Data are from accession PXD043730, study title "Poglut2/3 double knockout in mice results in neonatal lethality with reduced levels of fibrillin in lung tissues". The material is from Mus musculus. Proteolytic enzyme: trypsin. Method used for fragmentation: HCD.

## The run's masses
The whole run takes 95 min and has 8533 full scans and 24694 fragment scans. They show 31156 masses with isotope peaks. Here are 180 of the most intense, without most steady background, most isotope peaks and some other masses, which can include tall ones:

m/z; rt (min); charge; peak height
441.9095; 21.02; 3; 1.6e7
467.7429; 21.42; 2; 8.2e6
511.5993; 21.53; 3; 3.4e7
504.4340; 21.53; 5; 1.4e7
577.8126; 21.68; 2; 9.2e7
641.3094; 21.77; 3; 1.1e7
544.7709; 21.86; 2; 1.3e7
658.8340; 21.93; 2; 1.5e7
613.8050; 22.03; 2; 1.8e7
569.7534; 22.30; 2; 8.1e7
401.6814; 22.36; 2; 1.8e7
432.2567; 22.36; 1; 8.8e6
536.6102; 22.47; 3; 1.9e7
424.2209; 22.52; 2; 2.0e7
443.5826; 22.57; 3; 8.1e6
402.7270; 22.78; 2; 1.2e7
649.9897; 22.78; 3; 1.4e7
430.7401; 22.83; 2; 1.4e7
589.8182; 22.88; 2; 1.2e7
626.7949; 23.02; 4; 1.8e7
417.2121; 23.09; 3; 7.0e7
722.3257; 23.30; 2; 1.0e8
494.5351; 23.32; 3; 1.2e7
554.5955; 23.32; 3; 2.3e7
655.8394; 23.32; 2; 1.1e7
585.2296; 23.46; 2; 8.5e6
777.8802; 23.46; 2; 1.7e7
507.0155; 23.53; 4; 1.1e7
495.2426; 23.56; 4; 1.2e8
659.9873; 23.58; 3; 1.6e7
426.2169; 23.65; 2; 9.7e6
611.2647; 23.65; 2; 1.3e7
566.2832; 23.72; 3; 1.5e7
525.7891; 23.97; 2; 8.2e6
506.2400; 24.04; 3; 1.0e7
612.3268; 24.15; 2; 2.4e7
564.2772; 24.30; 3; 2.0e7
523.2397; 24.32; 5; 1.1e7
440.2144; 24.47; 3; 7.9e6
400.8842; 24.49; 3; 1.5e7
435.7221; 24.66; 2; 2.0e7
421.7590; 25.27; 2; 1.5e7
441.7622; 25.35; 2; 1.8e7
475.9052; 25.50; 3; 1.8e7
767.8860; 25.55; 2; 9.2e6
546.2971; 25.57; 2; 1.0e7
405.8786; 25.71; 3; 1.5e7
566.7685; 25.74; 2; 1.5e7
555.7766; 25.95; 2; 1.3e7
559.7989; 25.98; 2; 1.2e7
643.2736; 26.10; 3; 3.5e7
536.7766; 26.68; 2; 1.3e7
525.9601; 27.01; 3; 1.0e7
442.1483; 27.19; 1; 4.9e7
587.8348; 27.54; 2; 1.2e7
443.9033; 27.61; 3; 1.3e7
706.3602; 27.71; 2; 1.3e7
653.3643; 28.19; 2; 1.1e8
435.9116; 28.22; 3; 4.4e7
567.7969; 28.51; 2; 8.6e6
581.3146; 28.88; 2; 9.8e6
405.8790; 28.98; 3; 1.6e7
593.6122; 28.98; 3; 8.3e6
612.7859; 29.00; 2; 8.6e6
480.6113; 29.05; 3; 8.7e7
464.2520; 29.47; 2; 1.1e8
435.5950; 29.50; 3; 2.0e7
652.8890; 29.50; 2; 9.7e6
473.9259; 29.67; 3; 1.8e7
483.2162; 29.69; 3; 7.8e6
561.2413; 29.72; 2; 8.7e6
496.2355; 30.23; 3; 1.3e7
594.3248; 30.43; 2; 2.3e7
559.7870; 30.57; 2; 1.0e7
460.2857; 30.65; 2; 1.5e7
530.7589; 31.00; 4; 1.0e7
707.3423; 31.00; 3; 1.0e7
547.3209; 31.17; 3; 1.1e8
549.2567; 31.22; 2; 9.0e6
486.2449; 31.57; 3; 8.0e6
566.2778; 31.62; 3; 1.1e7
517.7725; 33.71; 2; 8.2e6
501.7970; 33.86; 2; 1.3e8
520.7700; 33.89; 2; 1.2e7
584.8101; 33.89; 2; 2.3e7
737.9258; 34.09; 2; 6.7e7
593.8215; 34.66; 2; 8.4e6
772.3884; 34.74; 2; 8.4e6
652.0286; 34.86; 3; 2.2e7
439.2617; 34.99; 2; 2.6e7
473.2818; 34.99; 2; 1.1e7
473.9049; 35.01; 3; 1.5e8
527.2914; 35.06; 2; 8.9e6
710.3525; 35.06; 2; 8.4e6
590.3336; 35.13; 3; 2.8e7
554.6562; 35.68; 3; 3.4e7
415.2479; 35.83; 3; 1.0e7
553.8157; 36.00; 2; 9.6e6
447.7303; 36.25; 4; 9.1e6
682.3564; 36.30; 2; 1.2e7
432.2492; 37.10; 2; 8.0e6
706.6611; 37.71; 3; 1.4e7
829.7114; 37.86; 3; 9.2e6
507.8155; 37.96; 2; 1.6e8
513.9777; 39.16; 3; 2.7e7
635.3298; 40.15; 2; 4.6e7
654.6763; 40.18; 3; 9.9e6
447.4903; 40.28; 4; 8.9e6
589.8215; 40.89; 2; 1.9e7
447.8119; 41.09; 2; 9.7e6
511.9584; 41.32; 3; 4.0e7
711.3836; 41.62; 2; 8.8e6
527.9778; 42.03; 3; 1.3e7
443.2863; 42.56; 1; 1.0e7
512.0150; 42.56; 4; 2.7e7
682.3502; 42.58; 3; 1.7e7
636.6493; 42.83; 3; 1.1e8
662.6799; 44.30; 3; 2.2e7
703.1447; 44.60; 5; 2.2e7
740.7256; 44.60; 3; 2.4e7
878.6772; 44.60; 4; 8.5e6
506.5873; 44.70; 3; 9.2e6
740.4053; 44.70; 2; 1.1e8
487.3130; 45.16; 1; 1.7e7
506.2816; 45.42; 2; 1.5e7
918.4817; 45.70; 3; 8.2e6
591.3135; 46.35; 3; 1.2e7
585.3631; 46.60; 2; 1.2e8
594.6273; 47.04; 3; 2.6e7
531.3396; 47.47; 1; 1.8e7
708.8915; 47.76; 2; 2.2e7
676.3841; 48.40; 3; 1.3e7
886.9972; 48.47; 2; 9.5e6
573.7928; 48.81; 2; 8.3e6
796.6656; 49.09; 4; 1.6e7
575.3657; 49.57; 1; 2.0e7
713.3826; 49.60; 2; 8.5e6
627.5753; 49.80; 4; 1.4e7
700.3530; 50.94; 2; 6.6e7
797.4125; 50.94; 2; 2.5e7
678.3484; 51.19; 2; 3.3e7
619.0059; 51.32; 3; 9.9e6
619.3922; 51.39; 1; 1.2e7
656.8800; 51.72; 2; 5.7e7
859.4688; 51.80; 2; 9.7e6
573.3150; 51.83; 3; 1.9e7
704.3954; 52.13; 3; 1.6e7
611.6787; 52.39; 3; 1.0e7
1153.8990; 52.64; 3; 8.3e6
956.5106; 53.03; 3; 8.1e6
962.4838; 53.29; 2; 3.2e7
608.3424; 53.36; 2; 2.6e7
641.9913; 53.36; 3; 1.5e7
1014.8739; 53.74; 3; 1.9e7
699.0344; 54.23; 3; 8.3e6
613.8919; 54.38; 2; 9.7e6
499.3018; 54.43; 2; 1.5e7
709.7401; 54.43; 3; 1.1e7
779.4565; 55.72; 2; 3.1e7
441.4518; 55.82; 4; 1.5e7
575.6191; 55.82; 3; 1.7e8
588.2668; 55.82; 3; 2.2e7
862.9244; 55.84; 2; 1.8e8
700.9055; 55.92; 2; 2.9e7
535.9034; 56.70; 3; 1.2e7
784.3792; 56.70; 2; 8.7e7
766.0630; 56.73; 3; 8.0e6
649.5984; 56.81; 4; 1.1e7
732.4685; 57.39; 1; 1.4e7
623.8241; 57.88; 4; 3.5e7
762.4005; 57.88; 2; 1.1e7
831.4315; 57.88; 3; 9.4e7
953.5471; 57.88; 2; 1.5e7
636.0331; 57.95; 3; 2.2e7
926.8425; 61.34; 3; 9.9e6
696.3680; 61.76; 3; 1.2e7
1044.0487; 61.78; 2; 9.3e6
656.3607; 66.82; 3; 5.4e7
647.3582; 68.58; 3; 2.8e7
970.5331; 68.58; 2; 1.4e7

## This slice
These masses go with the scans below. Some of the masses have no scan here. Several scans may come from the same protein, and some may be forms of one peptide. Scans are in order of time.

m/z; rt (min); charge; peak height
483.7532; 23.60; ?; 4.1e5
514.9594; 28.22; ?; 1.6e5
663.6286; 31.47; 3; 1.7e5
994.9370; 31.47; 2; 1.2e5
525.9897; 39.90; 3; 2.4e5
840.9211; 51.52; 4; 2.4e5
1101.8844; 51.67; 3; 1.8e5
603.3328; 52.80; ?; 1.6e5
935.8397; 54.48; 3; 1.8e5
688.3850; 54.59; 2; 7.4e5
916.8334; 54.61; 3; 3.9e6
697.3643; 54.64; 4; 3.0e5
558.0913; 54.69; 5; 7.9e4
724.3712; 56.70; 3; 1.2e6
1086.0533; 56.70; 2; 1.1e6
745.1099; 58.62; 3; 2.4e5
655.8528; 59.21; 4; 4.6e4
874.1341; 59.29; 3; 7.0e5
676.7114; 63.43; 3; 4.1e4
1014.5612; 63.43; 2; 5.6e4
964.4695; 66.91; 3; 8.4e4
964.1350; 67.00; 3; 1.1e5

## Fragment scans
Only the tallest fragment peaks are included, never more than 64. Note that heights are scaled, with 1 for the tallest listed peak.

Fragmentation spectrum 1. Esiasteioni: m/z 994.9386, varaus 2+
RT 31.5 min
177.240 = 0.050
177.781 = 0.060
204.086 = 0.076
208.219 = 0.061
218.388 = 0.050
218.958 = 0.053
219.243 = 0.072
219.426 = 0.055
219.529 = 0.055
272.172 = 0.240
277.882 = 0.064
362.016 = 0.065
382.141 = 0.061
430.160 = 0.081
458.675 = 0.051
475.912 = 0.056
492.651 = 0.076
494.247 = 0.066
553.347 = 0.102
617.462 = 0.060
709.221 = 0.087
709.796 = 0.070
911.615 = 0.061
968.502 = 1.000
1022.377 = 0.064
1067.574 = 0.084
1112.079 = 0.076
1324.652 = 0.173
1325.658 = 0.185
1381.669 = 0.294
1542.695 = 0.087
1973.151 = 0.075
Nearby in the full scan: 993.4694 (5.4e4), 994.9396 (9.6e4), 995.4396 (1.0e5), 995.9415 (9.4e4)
Peak annotations: 272.17 -> y2 +PR | 553.35 -> y5 +PAL | 968.50 -> y9 | 1067.57 -> y10 +V | 1324.65 -> y12 +PC[+57.0215] | 1381.67 -> y13 +G | 430.16 -> b5-H2O | 1325.66 -> y12 isotope
Interpretation: SSSDAC[+57.0215]GPC[+57.0215]VPASC[+57.0215]PALPR
Estimated probability: 90%
Protein: Insulin-like growth factor-binding protein 7 (Igfbp7, Q61581)

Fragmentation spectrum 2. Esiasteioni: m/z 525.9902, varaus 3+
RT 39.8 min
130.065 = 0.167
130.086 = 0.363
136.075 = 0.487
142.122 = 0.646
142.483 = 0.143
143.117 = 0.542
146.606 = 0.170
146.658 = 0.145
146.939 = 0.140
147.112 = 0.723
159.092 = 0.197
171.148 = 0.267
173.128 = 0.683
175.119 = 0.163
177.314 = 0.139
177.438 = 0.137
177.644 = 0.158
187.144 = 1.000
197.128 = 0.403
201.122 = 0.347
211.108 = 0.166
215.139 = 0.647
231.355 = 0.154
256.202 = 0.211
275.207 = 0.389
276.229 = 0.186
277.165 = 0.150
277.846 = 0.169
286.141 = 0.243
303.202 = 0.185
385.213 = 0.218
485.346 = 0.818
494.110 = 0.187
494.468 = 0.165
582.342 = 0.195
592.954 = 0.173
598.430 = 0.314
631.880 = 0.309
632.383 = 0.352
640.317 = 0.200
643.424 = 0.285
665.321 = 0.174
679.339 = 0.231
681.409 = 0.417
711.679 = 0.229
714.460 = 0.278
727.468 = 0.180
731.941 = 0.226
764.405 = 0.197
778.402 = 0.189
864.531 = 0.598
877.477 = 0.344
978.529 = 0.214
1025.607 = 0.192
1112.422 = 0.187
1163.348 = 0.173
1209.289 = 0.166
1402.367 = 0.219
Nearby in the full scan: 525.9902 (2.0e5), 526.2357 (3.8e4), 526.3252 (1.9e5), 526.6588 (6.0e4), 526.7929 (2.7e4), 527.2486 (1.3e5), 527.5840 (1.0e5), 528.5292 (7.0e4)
Peak annotations: 147.11 -> y1 +K | 275.21 -> y2 +K | 485.35 -> y4 +PL | 598.43 -> y5 +I | 727.47 -> y6 +E | 864.53 -> y7 +H | 582.34 -> y10++ +DAL | 631.88 -> y11++ +V | 681.41 -> y12++ +V | 731.94 -> y13++ +T | 215.14 -> b2 +IT | 978.53 -> b9 | 130.09 -> y1-NH3 | 197.13 -> b2-H2O | 187.14 -> a2 | 173.13 -> int. TV-CO | 201.12 -> int. TV | 286.14 -> int. VDA | 632.38 -> y11++ isotope
Interpretation: ITVVDALHEIPLKK
Estimated probability: 99%
Protein: Insulin-like growth factor-binding protein 7 (Igfbp7, Q61581)

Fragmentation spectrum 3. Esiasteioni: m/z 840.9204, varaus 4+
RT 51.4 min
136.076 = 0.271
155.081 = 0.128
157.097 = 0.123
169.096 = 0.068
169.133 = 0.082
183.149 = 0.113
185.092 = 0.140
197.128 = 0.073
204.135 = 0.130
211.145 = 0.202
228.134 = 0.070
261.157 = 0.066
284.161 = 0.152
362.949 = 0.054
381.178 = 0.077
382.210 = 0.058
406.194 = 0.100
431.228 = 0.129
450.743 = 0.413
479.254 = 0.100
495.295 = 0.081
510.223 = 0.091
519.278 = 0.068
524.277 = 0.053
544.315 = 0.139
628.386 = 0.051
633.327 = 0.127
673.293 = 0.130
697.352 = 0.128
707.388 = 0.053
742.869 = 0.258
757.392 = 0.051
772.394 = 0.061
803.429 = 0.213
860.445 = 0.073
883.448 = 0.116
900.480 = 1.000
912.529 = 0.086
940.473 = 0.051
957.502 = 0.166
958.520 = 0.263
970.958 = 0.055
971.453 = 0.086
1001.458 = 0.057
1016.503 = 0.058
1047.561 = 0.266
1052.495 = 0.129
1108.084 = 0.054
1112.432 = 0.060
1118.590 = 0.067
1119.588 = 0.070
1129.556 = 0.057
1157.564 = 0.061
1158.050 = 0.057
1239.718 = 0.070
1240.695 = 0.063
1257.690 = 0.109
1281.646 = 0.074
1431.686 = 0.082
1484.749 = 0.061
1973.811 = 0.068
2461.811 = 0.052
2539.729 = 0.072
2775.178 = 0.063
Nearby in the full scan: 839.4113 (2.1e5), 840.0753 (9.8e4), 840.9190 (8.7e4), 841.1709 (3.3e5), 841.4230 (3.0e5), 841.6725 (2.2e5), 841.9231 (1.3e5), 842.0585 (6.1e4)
Peak annotations: 204.14 -> y2 +GK | 406.19 -> y4 +SD | 519.28 -> y5 +L | 633.33 -> y6 +N | 803.43 -> y8 +GI | 900.48 -> y9 +P | 450.74 -> y9++ | 1047.56 -> y10 +F | 524.28 -> y10++ | 1257.69 -> y12 +PL | 185.09 -> b2 +SP | 284.16 -> b3 +V | 431.23 -> b4 +F | 544.32 -> b5 +L | 707.39 -> b6 +Y | 1431.69 -> b12 | 970.96 -> b17++ | 1052.50 -> b18++ +Y | 1157.56 -> b20++ +PL | 883.45 -> y9-NH3 | 157.10 -> a2 | 155.08 -> int. PG | 169.13 -> int. PV-CO | 183.15 -> int. PL-CO | 197.13 -> int. PV | 211.15 -> int. PL | 228.13 -> int. IN | 381.18 -> int. PGPE | 382.21 -> int. PGIN | 495.30 -> int. PGINL | 510.22 -> int. PGPEE | 136.08 -> Imm-Y | 971.45 -> b17++ isotope
Interpretation: SPVFLYEDHTGK[+57.0215]PGPEEYPLFPGINLSDGK
Estimated probability: 40%
Alternatives: SPVFLYEDH[+57.0215]TGKPGPEEYPLFPGINLSDGK, 20%; SPVFLYE[+57.0215]DHTGKPGPEEYPLFPGINLSDGK, 5%; none of these, 35%
These differ only in where the modification sits.
Protein: Collagen alpha-1(V) chain (Col5a1, O88207), if the peptide is right

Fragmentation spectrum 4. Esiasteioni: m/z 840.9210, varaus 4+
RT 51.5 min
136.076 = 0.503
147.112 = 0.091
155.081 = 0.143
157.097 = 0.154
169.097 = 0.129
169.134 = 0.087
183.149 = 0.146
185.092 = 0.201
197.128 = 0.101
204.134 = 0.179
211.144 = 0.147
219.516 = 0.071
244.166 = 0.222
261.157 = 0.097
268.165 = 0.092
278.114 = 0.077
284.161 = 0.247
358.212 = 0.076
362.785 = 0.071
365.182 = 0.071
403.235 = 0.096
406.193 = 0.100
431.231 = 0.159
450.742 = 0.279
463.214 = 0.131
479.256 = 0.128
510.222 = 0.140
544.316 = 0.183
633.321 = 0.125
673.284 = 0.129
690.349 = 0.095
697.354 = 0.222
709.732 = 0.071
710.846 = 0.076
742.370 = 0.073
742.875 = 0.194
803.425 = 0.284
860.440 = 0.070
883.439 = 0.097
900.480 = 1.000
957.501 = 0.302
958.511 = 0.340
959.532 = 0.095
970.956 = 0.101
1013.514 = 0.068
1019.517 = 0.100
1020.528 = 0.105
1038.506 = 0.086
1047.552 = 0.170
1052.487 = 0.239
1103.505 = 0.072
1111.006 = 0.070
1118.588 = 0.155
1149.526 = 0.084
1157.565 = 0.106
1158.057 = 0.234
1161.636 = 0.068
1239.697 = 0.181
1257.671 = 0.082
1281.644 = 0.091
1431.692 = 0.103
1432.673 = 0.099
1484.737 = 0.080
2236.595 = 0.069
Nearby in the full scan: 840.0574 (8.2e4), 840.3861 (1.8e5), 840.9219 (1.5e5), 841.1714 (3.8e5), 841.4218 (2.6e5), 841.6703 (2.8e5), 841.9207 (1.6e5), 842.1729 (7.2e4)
Peak annotations: 147.11 -> y1 +K | 204.13 -> y2 +G | 406.19 -> y4 +SD | 633.32 -> y6 +NL | 803.43 -> y8 +GI | 900.48 -> y9 +P | 450.74 -> y9++ | 1047.55 -> y10 +F | 185.09 -> b2 +SP | 284.16 -> b3 +V | 431.23 -> b4 +F | 544.32 -> b5 +L | 1431.69 -> b12 | 970.96 -> b17++ | 1052.49 -> b18++ +Y | 1157.57 -> b20++ +PL | 157.10 -> a2 | 403.24 -> a4 | 155.08 -> int. PG | 169.13 -> int. PV-CO | 183.15 -> int. PL-CO | 197.13 -> int. PV | 211.14 -> int. PL | 268.17 -> int. PGI | 358.21 -> int. PLF | 510.22 -> int. PGPEE | 673.28 -> int. PGPEEY | 136.08 -> Imm-Y | 1158.06 -> b20++ isotope
Interpretation: SPVFLYEDHTGK[+57.0215]PGPEEYPLFPGINLSDGK
Estimated probability: 20%
Alternatives: SPVFLYEDH[+57.0215]TGKPGPEEYPLFPGINLSDGK, 10%; none of these, 70%
These differ only in where the modification sits.
Protein: Collagen alpha-1(V) chain (Col5a1, O88207), if the peptide is right

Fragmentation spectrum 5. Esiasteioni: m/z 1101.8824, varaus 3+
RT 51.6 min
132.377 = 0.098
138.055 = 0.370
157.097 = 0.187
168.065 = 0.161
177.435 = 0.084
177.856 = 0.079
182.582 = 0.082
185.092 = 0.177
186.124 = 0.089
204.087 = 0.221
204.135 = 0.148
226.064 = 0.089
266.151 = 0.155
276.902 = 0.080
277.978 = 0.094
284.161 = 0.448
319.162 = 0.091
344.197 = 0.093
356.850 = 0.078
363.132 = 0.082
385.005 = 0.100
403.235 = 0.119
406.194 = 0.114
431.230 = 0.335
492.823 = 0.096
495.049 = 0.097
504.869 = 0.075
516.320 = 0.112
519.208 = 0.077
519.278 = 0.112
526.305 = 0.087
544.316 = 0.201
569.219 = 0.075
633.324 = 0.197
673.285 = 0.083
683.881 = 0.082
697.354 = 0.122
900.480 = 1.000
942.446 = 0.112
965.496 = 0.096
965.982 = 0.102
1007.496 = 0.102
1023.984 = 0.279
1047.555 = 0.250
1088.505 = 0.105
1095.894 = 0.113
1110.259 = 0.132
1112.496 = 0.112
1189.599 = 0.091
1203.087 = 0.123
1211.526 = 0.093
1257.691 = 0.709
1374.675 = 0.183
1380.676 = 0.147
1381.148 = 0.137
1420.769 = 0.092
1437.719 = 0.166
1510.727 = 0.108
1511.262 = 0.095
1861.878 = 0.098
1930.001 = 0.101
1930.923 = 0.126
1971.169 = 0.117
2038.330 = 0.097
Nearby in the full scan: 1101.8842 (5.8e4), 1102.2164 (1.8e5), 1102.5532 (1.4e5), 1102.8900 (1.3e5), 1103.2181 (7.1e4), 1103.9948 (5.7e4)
Peak annotations: 204.14 -> y2 +GK | 319.16 -> y3 +D | 406.19 -> y4 +S | 519.28 -> y5 +L | 633.32 -> y6 +N | 900.48 -> y9 +PGI | 1047.56 -> y10 +F | 1257.69 -> y12 +PL | 1420.77 -> y13 +Y | 965.50 -> y18++ | 1380.68 -> y25++ | 1510.73 -> y27++ +FL | 1007.50 -> y27+++ | 185.09 -> b2 +SP | 284.16 -> b3 +V | 431.23 -> b4 +F | 544.32 -> b5 +L | 1088.51 -> b9 | 1374.68 -> b12 +TGK | 942.45 -> b17++ | 1023.98 -> b18++ +Y | 186.12 -> y2-H2O | 266.15 -> b3-H2O | 526.31 -> b5-H2O | 157.10 -> a2 | 403.24 -> a4 | 516.32 -> a5 | 1095.89 -> precursor-H2O+++ | 344.20 -> int. PVF | 519.21 -> int. PEEY | 673.29 -> int. PGPEEY
Interpretation: SPVFLYEDHTGKPGPEEYPLFPGINLSDGK
Estimated probability: 99%
Protein: Collagen alpha-1(V) chain (Col5a1, O88207)

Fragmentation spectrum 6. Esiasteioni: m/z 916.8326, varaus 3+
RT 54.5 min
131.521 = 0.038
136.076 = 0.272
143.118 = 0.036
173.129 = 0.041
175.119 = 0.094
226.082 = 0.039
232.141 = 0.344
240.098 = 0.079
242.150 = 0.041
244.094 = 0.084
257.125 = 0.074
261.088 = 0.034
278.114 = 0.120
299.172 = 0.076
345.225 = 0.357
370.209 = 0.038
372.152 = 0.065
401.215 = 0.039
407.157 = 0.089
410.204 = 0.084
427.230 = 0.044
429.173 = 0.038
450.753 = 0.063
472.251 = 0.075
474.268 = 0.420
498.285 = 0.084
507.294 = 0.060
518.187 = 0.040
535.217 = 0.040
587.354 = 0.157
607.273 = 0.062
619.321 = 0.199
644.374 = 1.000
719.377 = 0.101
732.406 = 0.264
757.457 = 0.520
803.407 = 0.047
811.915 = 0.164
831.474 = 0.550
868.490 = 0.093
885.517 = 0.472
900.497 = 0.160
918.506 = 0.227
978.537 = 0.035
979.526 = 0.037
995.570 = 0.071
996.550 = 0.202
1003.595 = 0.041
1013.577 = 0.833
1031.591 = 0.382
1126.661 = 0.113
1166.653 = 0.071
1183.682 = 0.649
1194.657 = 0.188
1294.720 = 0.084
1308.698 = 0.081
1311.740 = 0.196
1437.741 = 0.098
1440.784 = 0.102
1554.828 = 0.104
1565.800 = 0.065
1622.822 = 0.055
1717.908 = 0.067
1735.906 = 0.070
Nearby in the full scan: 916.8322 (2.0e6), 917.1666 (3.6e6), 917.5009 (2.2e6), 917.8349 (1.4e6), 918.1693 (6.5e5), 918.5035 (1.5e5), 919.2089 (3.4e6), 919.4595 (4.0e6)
Peak annotations: 175.12 -> y1 +R | 232.14 -> y2 +G | 345.23 -> y3 +L | 474.27 -> y4 +E | 587.35 -> y5 +L | 644.37 -> y6 +G | 757.46 -> y7 +L | 885.52 -> y8 +Q | 1013.58 -> y9 +Q | 507.29 -> y9++ | 1126.66 -> y10 +I | 1183.68 -> y11 +G | 1311.74 -> y12 +Q | 1440.78 -> y13 +E | 1554.83 -> y14 +N | 401.22 -> b4 | 472.25 -> b5 +A | 619.32 -> b6 +F | 732.41 -> b7 +L | 831.47 -> b8 +V | 918.51 -> b9 +S | 1031.59 -> b10 +I | 1194.66 -> b11 +Y | 1308.70 -> b12 +N | 1437.74 -> b13 +E | 719.38 -> b13++ | 1565.80 -> b14 +Q | 1622.82 -> b15 +G | 811.92 -> b15++ | 1735.91 -> b16 +I | 868.49 -> y8-NH3 | 995.57 -> y9-H2O | 996.55 -> y9-NH3 | 498.29 -> y9-H2O++ | 1166.65 -> y11-NH3 | 1294.72 -> y12-NH3 | 900.50 -> b9-H2O | 450.75 -> b9-H2O++ | 803.41 -> b15-NH3++ | 1003.60 -> a10 | 226.08 -> int. NE-H2O | 242.15 -> int. IQ | 244.09 -> int. NE | 257.13 -> int. QQ | 278.11 -> int. YN | 299.17 -> int. QGI | 370.21 -> int. IQQ | 372.15 -> int. NEQ | 407.16 -> int. YNE | 427.23 -> int. QGIQ | 429.17 -> int. NEQG | 535.22 -> int. YNEQ | 136.08 -> Imm-Y
Interpretation: KGSQAFLVSIYNEQGIQQLGLELGR
Estimated probability: 99%
Protein: Collagen alpha-1(V) chain (Col5a1, O88207)

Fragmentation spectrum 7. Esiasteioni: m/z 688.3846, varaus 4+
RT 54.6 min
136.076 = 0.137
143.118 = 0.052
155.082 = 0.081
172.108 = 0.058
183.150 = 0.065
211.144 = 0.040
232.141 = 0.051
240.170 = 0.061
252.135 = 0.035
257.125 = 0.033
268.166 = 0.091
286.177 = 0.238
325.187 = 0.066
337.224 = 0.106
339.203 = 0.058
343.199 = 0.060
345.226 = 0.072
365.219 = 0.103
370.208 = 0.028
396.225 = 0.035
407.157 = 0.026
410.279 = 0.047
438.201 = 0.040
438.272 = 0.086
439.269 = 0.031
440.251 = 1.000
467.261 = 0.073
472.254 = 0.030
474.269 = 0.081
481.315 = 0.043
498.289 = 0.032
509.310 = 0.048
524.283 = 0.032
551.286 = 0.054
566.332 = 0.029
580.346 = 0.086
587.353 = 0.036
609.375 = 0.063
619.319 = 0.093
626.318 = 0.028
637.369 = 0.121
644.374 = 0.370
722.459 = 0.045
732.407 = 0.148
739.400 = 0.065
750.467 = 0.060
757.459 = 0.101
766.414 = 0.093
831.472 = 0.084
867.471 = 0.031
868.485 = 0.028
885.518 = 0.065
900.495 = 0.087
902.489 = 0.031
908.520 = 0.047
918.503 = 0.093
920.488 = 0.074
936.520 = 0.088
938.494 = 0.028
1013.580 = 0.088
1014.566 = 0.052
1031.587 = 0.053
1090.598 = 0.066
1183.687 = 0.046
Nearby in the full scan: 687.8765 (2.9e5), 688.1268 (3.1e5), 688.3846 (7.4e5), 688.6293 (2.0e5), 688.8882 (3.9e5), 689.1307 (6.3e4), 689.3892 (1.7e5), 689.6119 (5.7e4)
Peak annotations: 232.14 -> y2 +GR | 345.23 -> y3 +L | 474.27 -> y4 +E | 587.35 -> y5 +L | 644.37 -> y6 +G | 757.46 -> y7 +L | 885.52 -> y8 +Q | 1013.58 -> y9 +Q | 1183.69 -> y11 +GI | 472.25 -> b5 | 619.32 -> b6 +F | 732.41 -> b7 +L | 831.47 -> b8 +V | 918.50 -> b9 +S | 1031.59 -> b10 +I | 868.49 -> y8-NH3 | 498.29 -> y9-H2O++ | 900.50 -> b9-H2O | 1014.57 -> b10-NH3 | 370.21 -> int. IQQ | 407.16 -> int. YNE | 136.08 -> Imm-Y
Interpretation: KGSQAFLVSIYNEQGIQQLGLELGR via the M+2 peak
Estimated probability: 80%
Alternatives: KGSQAFLVSIYN[+0.9840]EQGIQQLGLELGR via the M+1 peak, 5%; none of these, 15%
The 1 Da shift has two readings: isotope or deamidation.
Protein: Collagen alpha-1(V) chain (Col5a1, O88207)

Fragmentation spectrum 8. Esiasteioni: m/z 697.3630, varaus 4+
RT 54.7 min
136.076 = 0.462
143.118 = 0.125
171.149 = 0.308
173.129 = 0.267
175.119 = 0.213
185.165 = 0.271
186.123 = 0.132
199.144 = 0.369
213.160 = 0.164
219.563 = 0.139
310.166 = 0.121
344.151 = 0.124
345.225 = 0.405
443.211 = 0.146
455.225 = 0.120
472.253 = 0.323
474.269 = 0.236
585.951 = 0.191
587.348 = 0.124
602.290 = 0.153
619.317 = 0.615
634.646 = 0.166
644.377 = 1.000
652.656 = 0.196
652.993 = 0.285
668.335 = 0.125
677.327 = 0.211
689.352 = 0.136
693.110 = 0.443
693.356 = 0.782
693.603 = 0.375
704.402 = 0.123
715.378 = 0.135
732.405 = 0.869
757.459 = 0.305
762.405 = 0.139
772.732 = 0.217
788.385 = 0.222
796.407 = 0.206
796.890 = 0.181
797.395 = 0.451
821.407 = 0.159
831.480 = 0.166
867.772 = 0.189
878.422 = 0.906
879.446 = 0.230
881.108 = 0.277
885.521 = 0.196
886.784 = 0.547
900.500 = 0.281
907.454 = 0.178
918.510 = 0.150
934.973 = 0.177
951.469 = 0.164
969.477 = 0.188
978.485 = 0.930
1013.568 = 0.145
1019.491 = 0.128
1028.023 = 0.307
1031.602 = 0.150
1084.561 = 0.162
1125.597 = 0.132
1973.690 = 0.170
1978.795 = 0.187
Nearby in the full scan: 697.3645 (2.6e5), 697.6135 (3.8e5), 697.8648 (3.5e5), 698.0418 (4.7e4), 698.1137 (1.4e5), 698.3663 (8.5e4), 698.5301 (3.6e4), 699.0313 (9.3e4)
Relative to scan 6, the neutral mass is about 37.95 Da heavier. The peaks in common include that scan's y1, y3, y4, y5, y6, y7, y8 and y9.
Peak annotations: 175.12 -> y1 +R | 345.23 -> y3 +LG | 474.27 -> y4 +E | 587.35 -> y5 +L | 644.38 -> y6 +G | 757.46 -> y7 +L | 885.52 -> y8 +Q | 1013.57 -> y9 +Q | 796.89 -> y14++ | 878.42 -> y15++ +Y | 934.97 -> y16++ +I | 978.49 -> y17++ +S | 1028.02 -> y18++ +V | 1084.56 -> y19++ +L | 186.12 -> b2 +KG | 472.25 -> b5 +SQA | 619.32 -> b6 +F | 310.17 -> b6++ | 732.41 -> b7 +L | 831.48 -> b8 +V | 918.51 -> b9 +S | 1031.60 -> b10 +I | 951.47 -> b17++ | 788.39 -> y14-NH3++ | 969.48 -> y17-H2O++ | 1019.49 -> y18-NH3++ | 455.23 -> b5-NH3 | 602.29 -> b6-NH3 | 715.38 -> b7-NH3 | 900.50 -> b9-H2O | 693.11 -> precursor-NH3++++ | 185.17 -> int. LV-CO | 213.16 -> int. LV | 136.08 -> Imm-Y | 693.36 -> precursor-NH3++++ isotope | 693.60 -> precursor-NH3++++ 2nd isotope
Interpretation: KGSQAFLVSIYNEQGIQQLGLELGR and a calcium ion in place of two protons (+37.947 Da), position not fixed by the fragments
Estimated probability: 90%
Protein: Collagen alpha-1(V) chain (Col5a1, O88207)

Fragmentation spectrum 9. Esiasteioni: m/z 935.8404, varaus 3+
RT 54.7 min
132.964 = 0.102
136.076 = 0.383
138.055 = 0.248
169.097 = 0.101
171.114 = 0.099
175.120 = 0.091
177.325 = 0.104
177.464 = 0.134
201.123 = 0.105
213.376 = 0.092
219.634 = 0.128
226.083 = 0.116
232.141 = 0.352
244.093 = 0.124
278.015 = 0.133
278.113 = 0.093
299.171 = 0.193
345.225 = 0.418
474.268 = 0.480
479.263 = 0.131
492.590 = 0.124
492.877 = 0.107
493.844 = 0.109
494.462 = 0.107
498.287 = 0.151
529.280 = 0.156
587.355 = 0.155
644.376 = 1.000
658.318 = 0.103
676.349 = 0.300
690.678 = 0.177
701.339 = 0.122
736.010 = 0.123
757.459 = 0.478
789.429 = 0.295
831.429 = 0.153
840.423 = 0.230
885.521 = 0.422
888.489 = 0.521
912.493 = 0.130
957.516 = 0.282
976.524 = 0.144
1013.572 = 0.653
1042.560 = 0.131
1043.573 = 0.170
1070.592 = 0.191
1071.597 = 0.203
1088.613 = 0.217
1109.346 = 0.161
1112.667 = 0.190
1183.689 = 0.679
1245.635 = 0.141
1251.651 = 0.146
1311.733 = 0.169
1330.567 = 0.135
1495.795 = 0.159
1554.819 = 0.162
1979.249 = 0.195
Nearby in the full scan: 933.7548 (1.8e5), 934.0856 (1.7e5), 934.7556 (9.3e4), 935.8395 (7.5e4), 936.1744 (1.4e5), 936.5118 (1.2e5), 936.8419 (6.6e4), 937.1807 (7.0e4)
Compared with scan 6, the neutral mass is about 57.02 Da heavier. The peaks in common include that scan's y5, y6, y7, y8, y9, y11, y12 and y14. Moved by the same mass: scan 6's b5 to 529.28, b6 to 676.35, b7 to 789.43, b8 to 888.49, b10 to 1088.61.
Peak annotations: 175.12 -> y1 +R | 232.14 -> y2 +G | 345.23 -> y3 +L | 474.27 -> y4 +E | 587.36 -> y5 +L | 644.38 -> y6 +G | 757.46 -> y7 +L | 885.52 -> y8 +Q | 1013.57 -> y9 +Q | 1183.69 -> y11 +GI | 1311.73 -> y12 +Q | 1554.82 -> y14 +NE | 529.28 -> b5 | 676.35 -> b6 +F | 789.43 -> b7 +L | 888.49 -> b8 +V | 1088.61 -> b10 +SI | 1251.65 -> b11 +Y | 840.42 -> b15++ | 498.29 -> y9-H2O++ | 658.32 -> b6-H2O | 957.52 -> b9-H2O | 479.26 -> b9-H2O++ | 1070.59 -> b10-H2O | 1071.60 -> b10-NH3 | 831.43 -> b15-H2O++ | 171.11 -> int. GI | 201.12 -> int. SI | 226.08 -> int. NE-H2O | 244.09 -> int. NE | 278.11 -> int. YN | 299.17 -> int. QGI | 136.08 -> Imm-Y
Interpretation: [+57.0215]-KGSQAFLVSIYNEQGIQQLGLELGR
Estimated probability: 55%
Alternatives: K[+57.0215]GSQAFLVSIYNEQGIQQLGLELGR, 20%; none of these, 25%
These differ only in where the modification sits.
Protein: Collagen alpha-1(V) chain (Col5a1, O88207), if the peptide is right

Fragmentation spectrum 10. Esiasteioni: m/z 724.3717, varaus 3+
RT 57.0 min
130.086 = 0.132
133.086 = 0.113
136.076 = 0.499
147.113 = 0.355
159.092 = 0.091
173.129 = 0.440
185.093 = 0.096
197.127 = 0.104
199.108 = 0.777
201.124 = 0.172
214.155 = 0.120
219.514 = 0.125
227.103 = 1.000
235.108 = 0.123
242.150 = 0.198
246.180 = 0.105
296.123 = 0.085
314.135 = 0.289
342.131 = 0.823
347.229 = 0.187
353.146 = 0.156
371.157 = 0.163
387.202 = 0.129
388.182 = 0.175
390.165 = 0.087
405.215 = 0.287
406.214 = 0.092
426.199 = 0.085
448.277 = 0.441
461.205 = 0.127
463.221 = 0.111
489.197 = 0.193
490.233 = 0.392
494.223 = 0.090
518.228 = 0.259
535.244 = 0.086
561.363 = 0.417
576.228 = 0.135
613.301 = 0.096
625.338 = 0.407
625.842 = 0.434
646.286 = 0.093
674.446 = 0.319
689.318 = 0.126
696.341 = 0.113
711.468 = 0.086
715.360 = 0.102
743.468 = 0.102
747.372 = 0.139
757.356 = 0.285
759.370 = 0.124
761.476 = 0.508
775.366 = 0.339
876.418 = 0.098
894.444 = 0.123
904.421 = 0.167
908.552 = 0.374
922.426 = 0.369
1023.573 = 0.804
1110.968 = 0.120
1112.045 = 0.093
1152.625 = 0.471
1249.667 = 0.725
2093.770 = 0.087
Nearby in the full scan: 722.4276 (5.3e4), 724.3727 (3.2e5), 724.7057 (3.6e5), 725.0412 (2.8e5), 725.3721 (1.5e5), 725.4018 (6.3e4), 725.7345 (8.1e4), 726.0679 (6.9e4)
Peak annotations: 147.11 -> y1 +K | 246.18 -> y2 +V | 347.23 -> y3 +T | 448.28 -> y4 +T | 561.36 -> y5 +L | 674.45 -> y6 +I | 761.48 -> y7 +S | 908.55 -> y8 +F | 1023.57 -> y9 +D | 1152.63 -> y10 +E | 1249.67 -> y11 +P | 625.34 -> y11++ | 242.15 -> b2 +QL | 405.22 -> b3 +Y | 775.37 -> b7 | 922.43 -> b8 +F | 130.09 -> y1-NH3 | 743.47 -> y7-H2O | 387.20 -> b3-H2O | 388.18 -> b3-NH3 | 613.30 -> b5-H2O | 757.36 -> b7-H2O | 904.42 -> b8-H2O | 214.16 -> a2 | 747.37 -> a7 | 173.13 -> int. SI-CO | 199.11 -> int. PE-CO | 201.12 -> int. SI | 227.10 -> int. PE | 235.11 -> int. FS | 296.12 -> int. PES-H2O | 314.14 -> int. PES | 342.13 -> int. PED | 371.16 -> int. PESG | 390.17 -> int. YPE | 463.22 -> int. DFSI | 489.20 -> int. FPED | 518.23 -> int. PESGF | 576.23 -> int. PEDFS | 689.32 -> int. PEDFSI | 136.08 -> Imm-Y | 625.84 -> y11++ isotope
Interpretation: QLYPESGFPEDFSILTTVK
Estimated probability: 99%
Protein: Collagen alpha-1(V) chain (Col5a1, O88207)

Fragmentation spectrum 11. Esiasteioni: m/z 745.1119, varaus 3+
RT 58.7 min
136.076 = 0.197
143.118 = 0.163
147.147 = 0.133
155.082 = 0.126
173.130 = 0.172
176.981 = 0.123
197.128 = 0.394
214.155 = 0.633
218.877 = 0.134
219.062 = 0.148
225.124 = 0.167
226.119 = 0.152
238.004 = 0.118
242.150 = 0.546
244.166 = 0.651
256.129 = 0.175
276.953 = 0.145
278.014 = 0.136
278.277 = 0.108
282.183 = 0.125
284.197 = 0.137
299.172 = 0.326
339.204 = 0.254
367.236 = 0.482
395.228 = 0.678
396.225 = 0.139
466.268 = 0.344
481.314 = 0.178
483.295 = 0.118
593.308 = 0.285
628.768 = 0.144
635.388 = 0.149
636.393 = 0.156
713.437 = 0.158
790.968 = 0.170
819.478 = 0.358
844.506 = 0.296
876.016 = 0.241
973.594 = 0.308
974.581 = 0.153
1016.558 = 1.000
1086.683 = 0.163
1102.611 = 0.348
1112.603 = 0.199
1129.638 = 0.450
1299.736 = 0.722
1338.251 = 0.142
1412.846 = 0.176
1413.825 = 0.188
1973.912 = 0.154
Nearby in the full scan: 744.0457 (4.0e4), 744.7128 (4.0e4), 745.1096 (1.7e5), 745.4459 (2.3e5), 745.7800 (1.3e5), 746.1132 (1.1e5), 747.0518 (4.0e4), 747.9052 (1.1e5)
Peak annotations: 244.17 -> y2 +PK | 844.51 -> y7 | 1016.56 -> y9 +GD | 1129.64 -> y10 +L | 1299.74 -> y12 +GL | 1412.85 -> y13 +L | 790.97 -> y15++ +PA | 819.48 -> y16++ +G | 876.02 -> y17++ +L | 242.15 -> b2 +QL | 299.17 -> b3 +G | 483.30 -> b5 +LA | 1112.60 -> y10-NH3 | 225.12 -> b2-NH3 | 395.23 -> b4-NH3 | 466.27 -> b5-NH3 | 635.39 -> b7-H2O | 973.59 -> b11-H2O | 974.58 -> b11-NH3 | 1086.68 -> b12-H2O | 214.16 -> a2 | 155.08 -> int. GP | 226.12 -> int. GPA | 282.18 -> int. PAL | 284.20 -> int. LGL | 339.20 -> int. ALGP
Interpretation: QLGLALGPALGLLGDSFRPLPK
Estimated probability: 99%
Protein: Collagen type V alpha 3 chain (Col5a3, Q9JLI2)

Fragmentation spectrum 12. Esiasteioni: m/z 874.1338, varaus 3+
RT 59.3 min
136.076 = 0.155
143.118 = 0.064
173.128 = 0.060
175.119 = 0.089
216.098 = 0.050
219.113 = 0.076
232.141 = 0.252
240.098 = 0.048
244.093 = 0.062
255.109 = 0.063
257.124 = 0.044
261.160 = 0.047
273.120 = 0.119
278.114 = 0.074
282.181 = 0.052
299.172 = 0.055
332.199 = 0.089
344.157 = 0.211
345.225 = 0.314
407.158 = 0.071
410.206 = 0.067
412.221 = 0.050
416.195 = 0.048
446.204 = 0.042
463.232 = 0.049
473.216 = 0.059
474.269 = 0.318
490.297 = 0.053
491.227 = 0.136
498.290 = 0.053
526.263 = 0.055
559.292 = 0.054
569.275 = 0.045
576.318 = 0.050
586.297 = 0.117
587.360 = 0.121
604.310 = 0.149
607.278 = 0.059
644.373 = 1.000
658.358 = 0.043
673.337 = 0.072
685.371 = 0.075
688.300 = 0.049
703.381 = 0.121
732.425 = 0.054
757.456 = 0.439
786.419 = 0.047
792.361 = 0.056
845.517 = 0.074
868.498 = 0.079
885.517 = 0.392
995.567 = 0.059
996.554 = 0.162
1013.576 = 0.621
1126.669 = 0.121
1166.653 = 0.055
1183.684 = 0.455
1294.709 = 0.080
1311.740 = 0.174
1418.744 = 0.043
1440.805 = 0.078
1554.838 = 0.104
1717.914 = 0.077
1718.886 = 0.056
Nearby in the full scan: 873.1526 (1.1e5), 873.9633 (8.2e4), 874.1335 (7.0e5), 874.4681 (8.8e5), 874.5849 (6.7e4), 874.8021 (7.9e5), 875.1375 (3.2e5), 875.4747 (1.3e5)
Compared with scan 6, the neutral mass is about 128.10 Da lighter. The peaks in common include that scan's y6, y7, y8, y9, y10, y11, y12 and y14. Shifted by that mass: scan 6's b4 to 273.12 (b3 here), b5 to 344.16 (b4 here), b6 to 491.23 (b5 here), b7 to 604.31 (b6 here), b8 to 703.38 (b7 here).
Peak annotations: 175.12 -> y1 +R | 232.14 -> y2 +G | 345.23 -> y3 +L | 474.27 -> y4 +E | 644.37 -> y6 +GL | 757.46 -> y7 +L | 885.52 -> y8 +Q | 1013.58 -> y9 +Q | 1126.67 -> y10 +I | 1183.68 -> y11 +G | 1311.74 -> y12 +Q | 1554.84 -> y14 +NE | 273.12 -> b3 +GSQ | 344.16 -> b4 +A | 491.23 -> b5 +F | 604.31 -> b6 +L | 703.38 -> b7 +V | 868.50 -> y8-NH3 | 995.57 -> y9-H2O | 996.55 -> y9-NH3 | 498.29 -> y9-H2O++ | 1166.65 -> y11-NH3 | 1294.71 -> y12-NH3 | 255.11 -> b3-H2O | 473.22 -> b5-H2O | 586.30 -> b6-H2O | 685.37 -> b7-H2O | 463.23 -> a5 | 576.32 -> a6 | 216.10 -> int. SQ | 219.11 -> int. AF | 244.09 -> int. NE | 257.12 -> int. QQ | 261.16 -> int. FL | 278.11 -> int. YN | 299.17 -> int. QGI | 332.20 -> int. AFL | 407.16 -> int. YNE | 136.08 -> Imm-Y
Interpretation: GSQAFLVSIYNEQGIQQLGLELGR
Estimated probability: 99%
Protein: Collagen alpha-1(V) chain (Col5a1, O88207)
Probable second peptide in the scan: GLGTDEDTLIEILTTR [z=2] - 490.30 -> y4 | 732.43 -> y6 | 845.52 -> y7 | 1418.74 -> y12

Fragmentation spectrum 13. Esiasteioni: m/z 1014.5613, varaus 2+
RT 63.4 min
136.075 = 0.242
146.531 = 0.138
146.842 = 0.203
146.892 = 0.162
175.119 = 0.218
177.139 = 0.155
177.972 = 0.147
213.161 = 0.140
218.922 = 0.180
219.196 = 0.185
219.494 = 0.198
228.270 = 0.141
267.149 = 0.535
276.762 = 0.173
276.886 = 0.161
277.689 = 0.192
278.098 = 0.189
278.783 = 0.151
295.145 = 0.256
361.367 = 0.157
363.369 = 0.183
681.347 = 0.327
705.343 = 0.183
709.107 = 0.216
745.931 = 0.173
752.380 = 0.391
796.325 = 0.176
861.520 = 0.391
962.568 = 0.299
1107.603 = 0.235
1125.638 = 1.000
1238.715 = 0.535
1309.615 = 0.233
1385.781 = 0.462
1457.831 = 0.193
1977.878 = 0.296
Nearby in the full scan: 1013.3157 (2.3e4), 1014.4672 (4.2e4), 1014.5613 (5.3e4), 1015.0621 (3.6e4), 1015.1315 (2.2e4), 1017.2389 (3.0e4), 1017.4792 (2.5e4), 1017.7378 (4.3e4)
Peak annotations: 175.12 -> y1 +R | 861.52 -> y7 | 962.57 -> y8 +T | 1125.64 -> y9 +Y | 1238.72 -> y10 +I | 1385.78 -> y11 +F | 213.16 -> b2 +VL | 136.08 -> Imm-Y
Interpretation: VLTEEAFIYTPLLSYLR
Estimated probability: 90%
Protein: Leucine-rich repeat-containing protein 17 (Lrrc17, Q9CXD9)

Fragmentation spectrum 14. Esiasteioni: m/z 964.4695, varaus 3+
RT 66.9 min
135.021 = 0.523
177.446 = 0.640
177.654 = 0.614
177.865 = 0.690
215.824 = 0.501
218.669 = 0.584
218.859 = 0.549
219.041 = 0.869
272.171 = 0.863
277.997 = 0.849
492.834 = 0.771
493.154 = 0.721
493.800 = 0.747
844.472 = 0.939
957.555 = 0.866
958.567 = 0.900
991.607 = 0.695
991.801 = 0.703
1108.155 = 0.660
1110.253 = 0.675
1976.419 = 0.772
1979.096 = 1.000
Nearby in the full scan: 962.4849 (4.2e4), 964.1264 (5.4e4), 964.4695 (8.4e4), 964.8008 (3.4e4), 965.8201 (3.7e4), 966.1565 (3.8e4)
Peak annotations: 272.17 -> y2 +PR | 844.47 -> y7 | 957.56 -> y8 +I | 958.57 -> y8 isotope
Interpretation: LYDNPWHC[+57.0215]TC[+57.0215]ELETLISMLQIPR via the M+2 peak
Estimated probability: 60%
Alternatives: none of these, 40%
Protein: Leucine-rich repeat-containing protein 17 (Lrrc17, Q9CXD9), if the peptide is right

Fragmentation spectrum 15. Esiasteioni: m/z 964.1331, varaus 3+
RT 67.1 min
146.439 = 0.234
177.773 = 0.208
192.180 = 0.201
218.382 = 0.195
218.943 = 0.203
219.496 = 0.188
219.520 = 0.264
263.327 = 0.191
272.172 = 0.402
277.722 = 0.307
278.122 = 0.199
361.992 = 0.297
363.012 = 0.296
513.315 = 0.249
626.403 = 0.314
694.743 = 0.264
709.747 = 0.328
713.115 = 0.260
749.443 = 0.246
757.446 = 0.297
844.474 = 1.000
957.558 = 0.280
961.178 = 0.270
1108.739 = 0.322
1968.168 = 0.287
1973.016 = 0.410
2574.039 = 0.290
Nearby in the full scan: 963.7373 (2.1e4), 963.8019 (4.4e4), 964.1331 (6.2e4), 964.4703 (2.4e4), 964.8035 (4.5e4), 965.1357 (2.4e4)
Peak annotations: 272.17 -> y2 +PR | 513.32 -> y4 +QI | 626.40 -> y5 +L | 757.45 -> y6 +M | 844.47 -> y7 +S | 957.56 -> y8 +I
Interpretation: LYDNPWHC[+57.0215]TC[+57.0215]ELETLISMLQIPR via the M+1 peak
Estimated probability: 85%
Alternatives: none of these, 15%
Protein: Leucine-rich repeat-containing protein 17 (Lrrc17, Q9CXD9)

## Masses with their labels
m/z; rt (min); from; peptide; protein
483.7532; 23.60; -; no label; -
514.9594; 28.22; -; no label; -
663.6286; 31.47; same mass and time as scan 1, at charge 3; SSSDAC[+57.0215]GPC[+57.0215]VPASC[+57.0215]PALPR; Igfbp7
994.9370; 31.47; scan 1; SSSDAC[+57.0215]GPC[+57.0215]VPASC[+57.0215]PALPR; Igfbp7
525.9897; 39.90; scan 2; ITVVDALHEIPLKK; Igfbp7
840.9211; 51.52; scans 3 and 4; SPVFLYEDHTGK[+57.0215]PGPEEYPLFPGINLSDGK (only a guess); Col5a1, if the peptide is right
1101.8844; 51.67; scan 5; SPVFLYEDHTGKPGPEEYPLFPGINLSDGK; Col5a1
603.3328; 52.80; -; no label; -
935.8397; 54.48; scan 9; [+57.0215]-KGSQAFLVSIYNEQGIQQLGLELGR (uncertain); Col5a1, if the peptide is right
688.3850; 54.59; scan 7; KGSQAFLVSIYNEQGIQQLGLELGR via the M+2 peak (uncertain); Col5a1
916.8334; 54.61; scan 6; KGSQAFLVSIYNEQGIQQLGLELGR; Col5a1
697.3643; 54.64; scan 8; KGSQAFLVSIYNEQGIQQLGLELGR plus a calcium ion in place of two protons (+37.947 Da), site not determined; Col5a1
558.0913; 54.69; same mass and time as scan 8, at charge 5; KGSQAFLVSIYNEQGIQQLGLELGR with a calcium ion in place of two protons (+37.947 Da); the site is not settled; Col5a1
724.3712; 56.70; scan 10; QLYPESGFPEDFSILTTVK; Col5a1
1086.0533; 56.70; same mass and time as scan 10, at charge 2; QLYPESGFPEDFSILTTVK; Col5a1
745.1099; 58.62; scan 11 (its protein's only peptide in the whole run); QLGLALGPALGLLGDSFRPLPK; Col5a3 (rests on one peptide)
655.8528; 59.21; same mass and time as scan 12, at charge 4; GSQAFLVSIYNEQGIQQLGLELGR; Col5a1
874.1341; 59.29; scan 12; GSQAFLVSIYNEQGIQQLGLELGR; Col5a1
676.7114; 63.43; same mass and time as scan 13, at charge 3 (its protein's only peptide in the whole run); VLTEEAFIYTPLLSYLR; Lrrc17 (rests on one peptide)
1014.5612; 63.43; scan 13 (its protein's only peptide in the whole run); VLTEEAFIYTPLLSYLR; Lrrc17 (rests on one peptide)
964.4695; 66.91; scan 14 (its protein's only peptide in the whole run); LYDNPWHC[+57.0215]TC[+57.0215]ELETLISMLQIPR via the M+2 peak (uncertain); Lrrc17, if the peptide is right (rests on one peptide)
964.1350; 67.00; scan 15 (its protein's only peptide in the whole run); LYDNPWHC[+57.0215]TC[+57.0215]ELETLISMLQIPR via the M+1 peak; Lrrc17 (rests on one peptide)

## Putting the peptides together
- Scans 1 and 2: 2 peptides of Insulin-like growth factor-binding protein 7 (Igfbp7, Q61581). These scans cover residues 26-44 and 262-275 of its 281 residues.
- Scans 5, 6, 7, 8, 10 and 12: 4 peptides of Collagen alpha-1(V) chain (Col5a1, O88207). These scans cover residues 89-107 and 110-164 of its 1838 residues. Scans 3, 4 and 9 may belong here too.
- Scans 13 and 15: 2 peptides of Leucine-rich repeat-containing protein 17 (Lrrc17, Q9CXD9). These scans cover residues 145-184 of its 443 residues. Scan 14 may belong here too.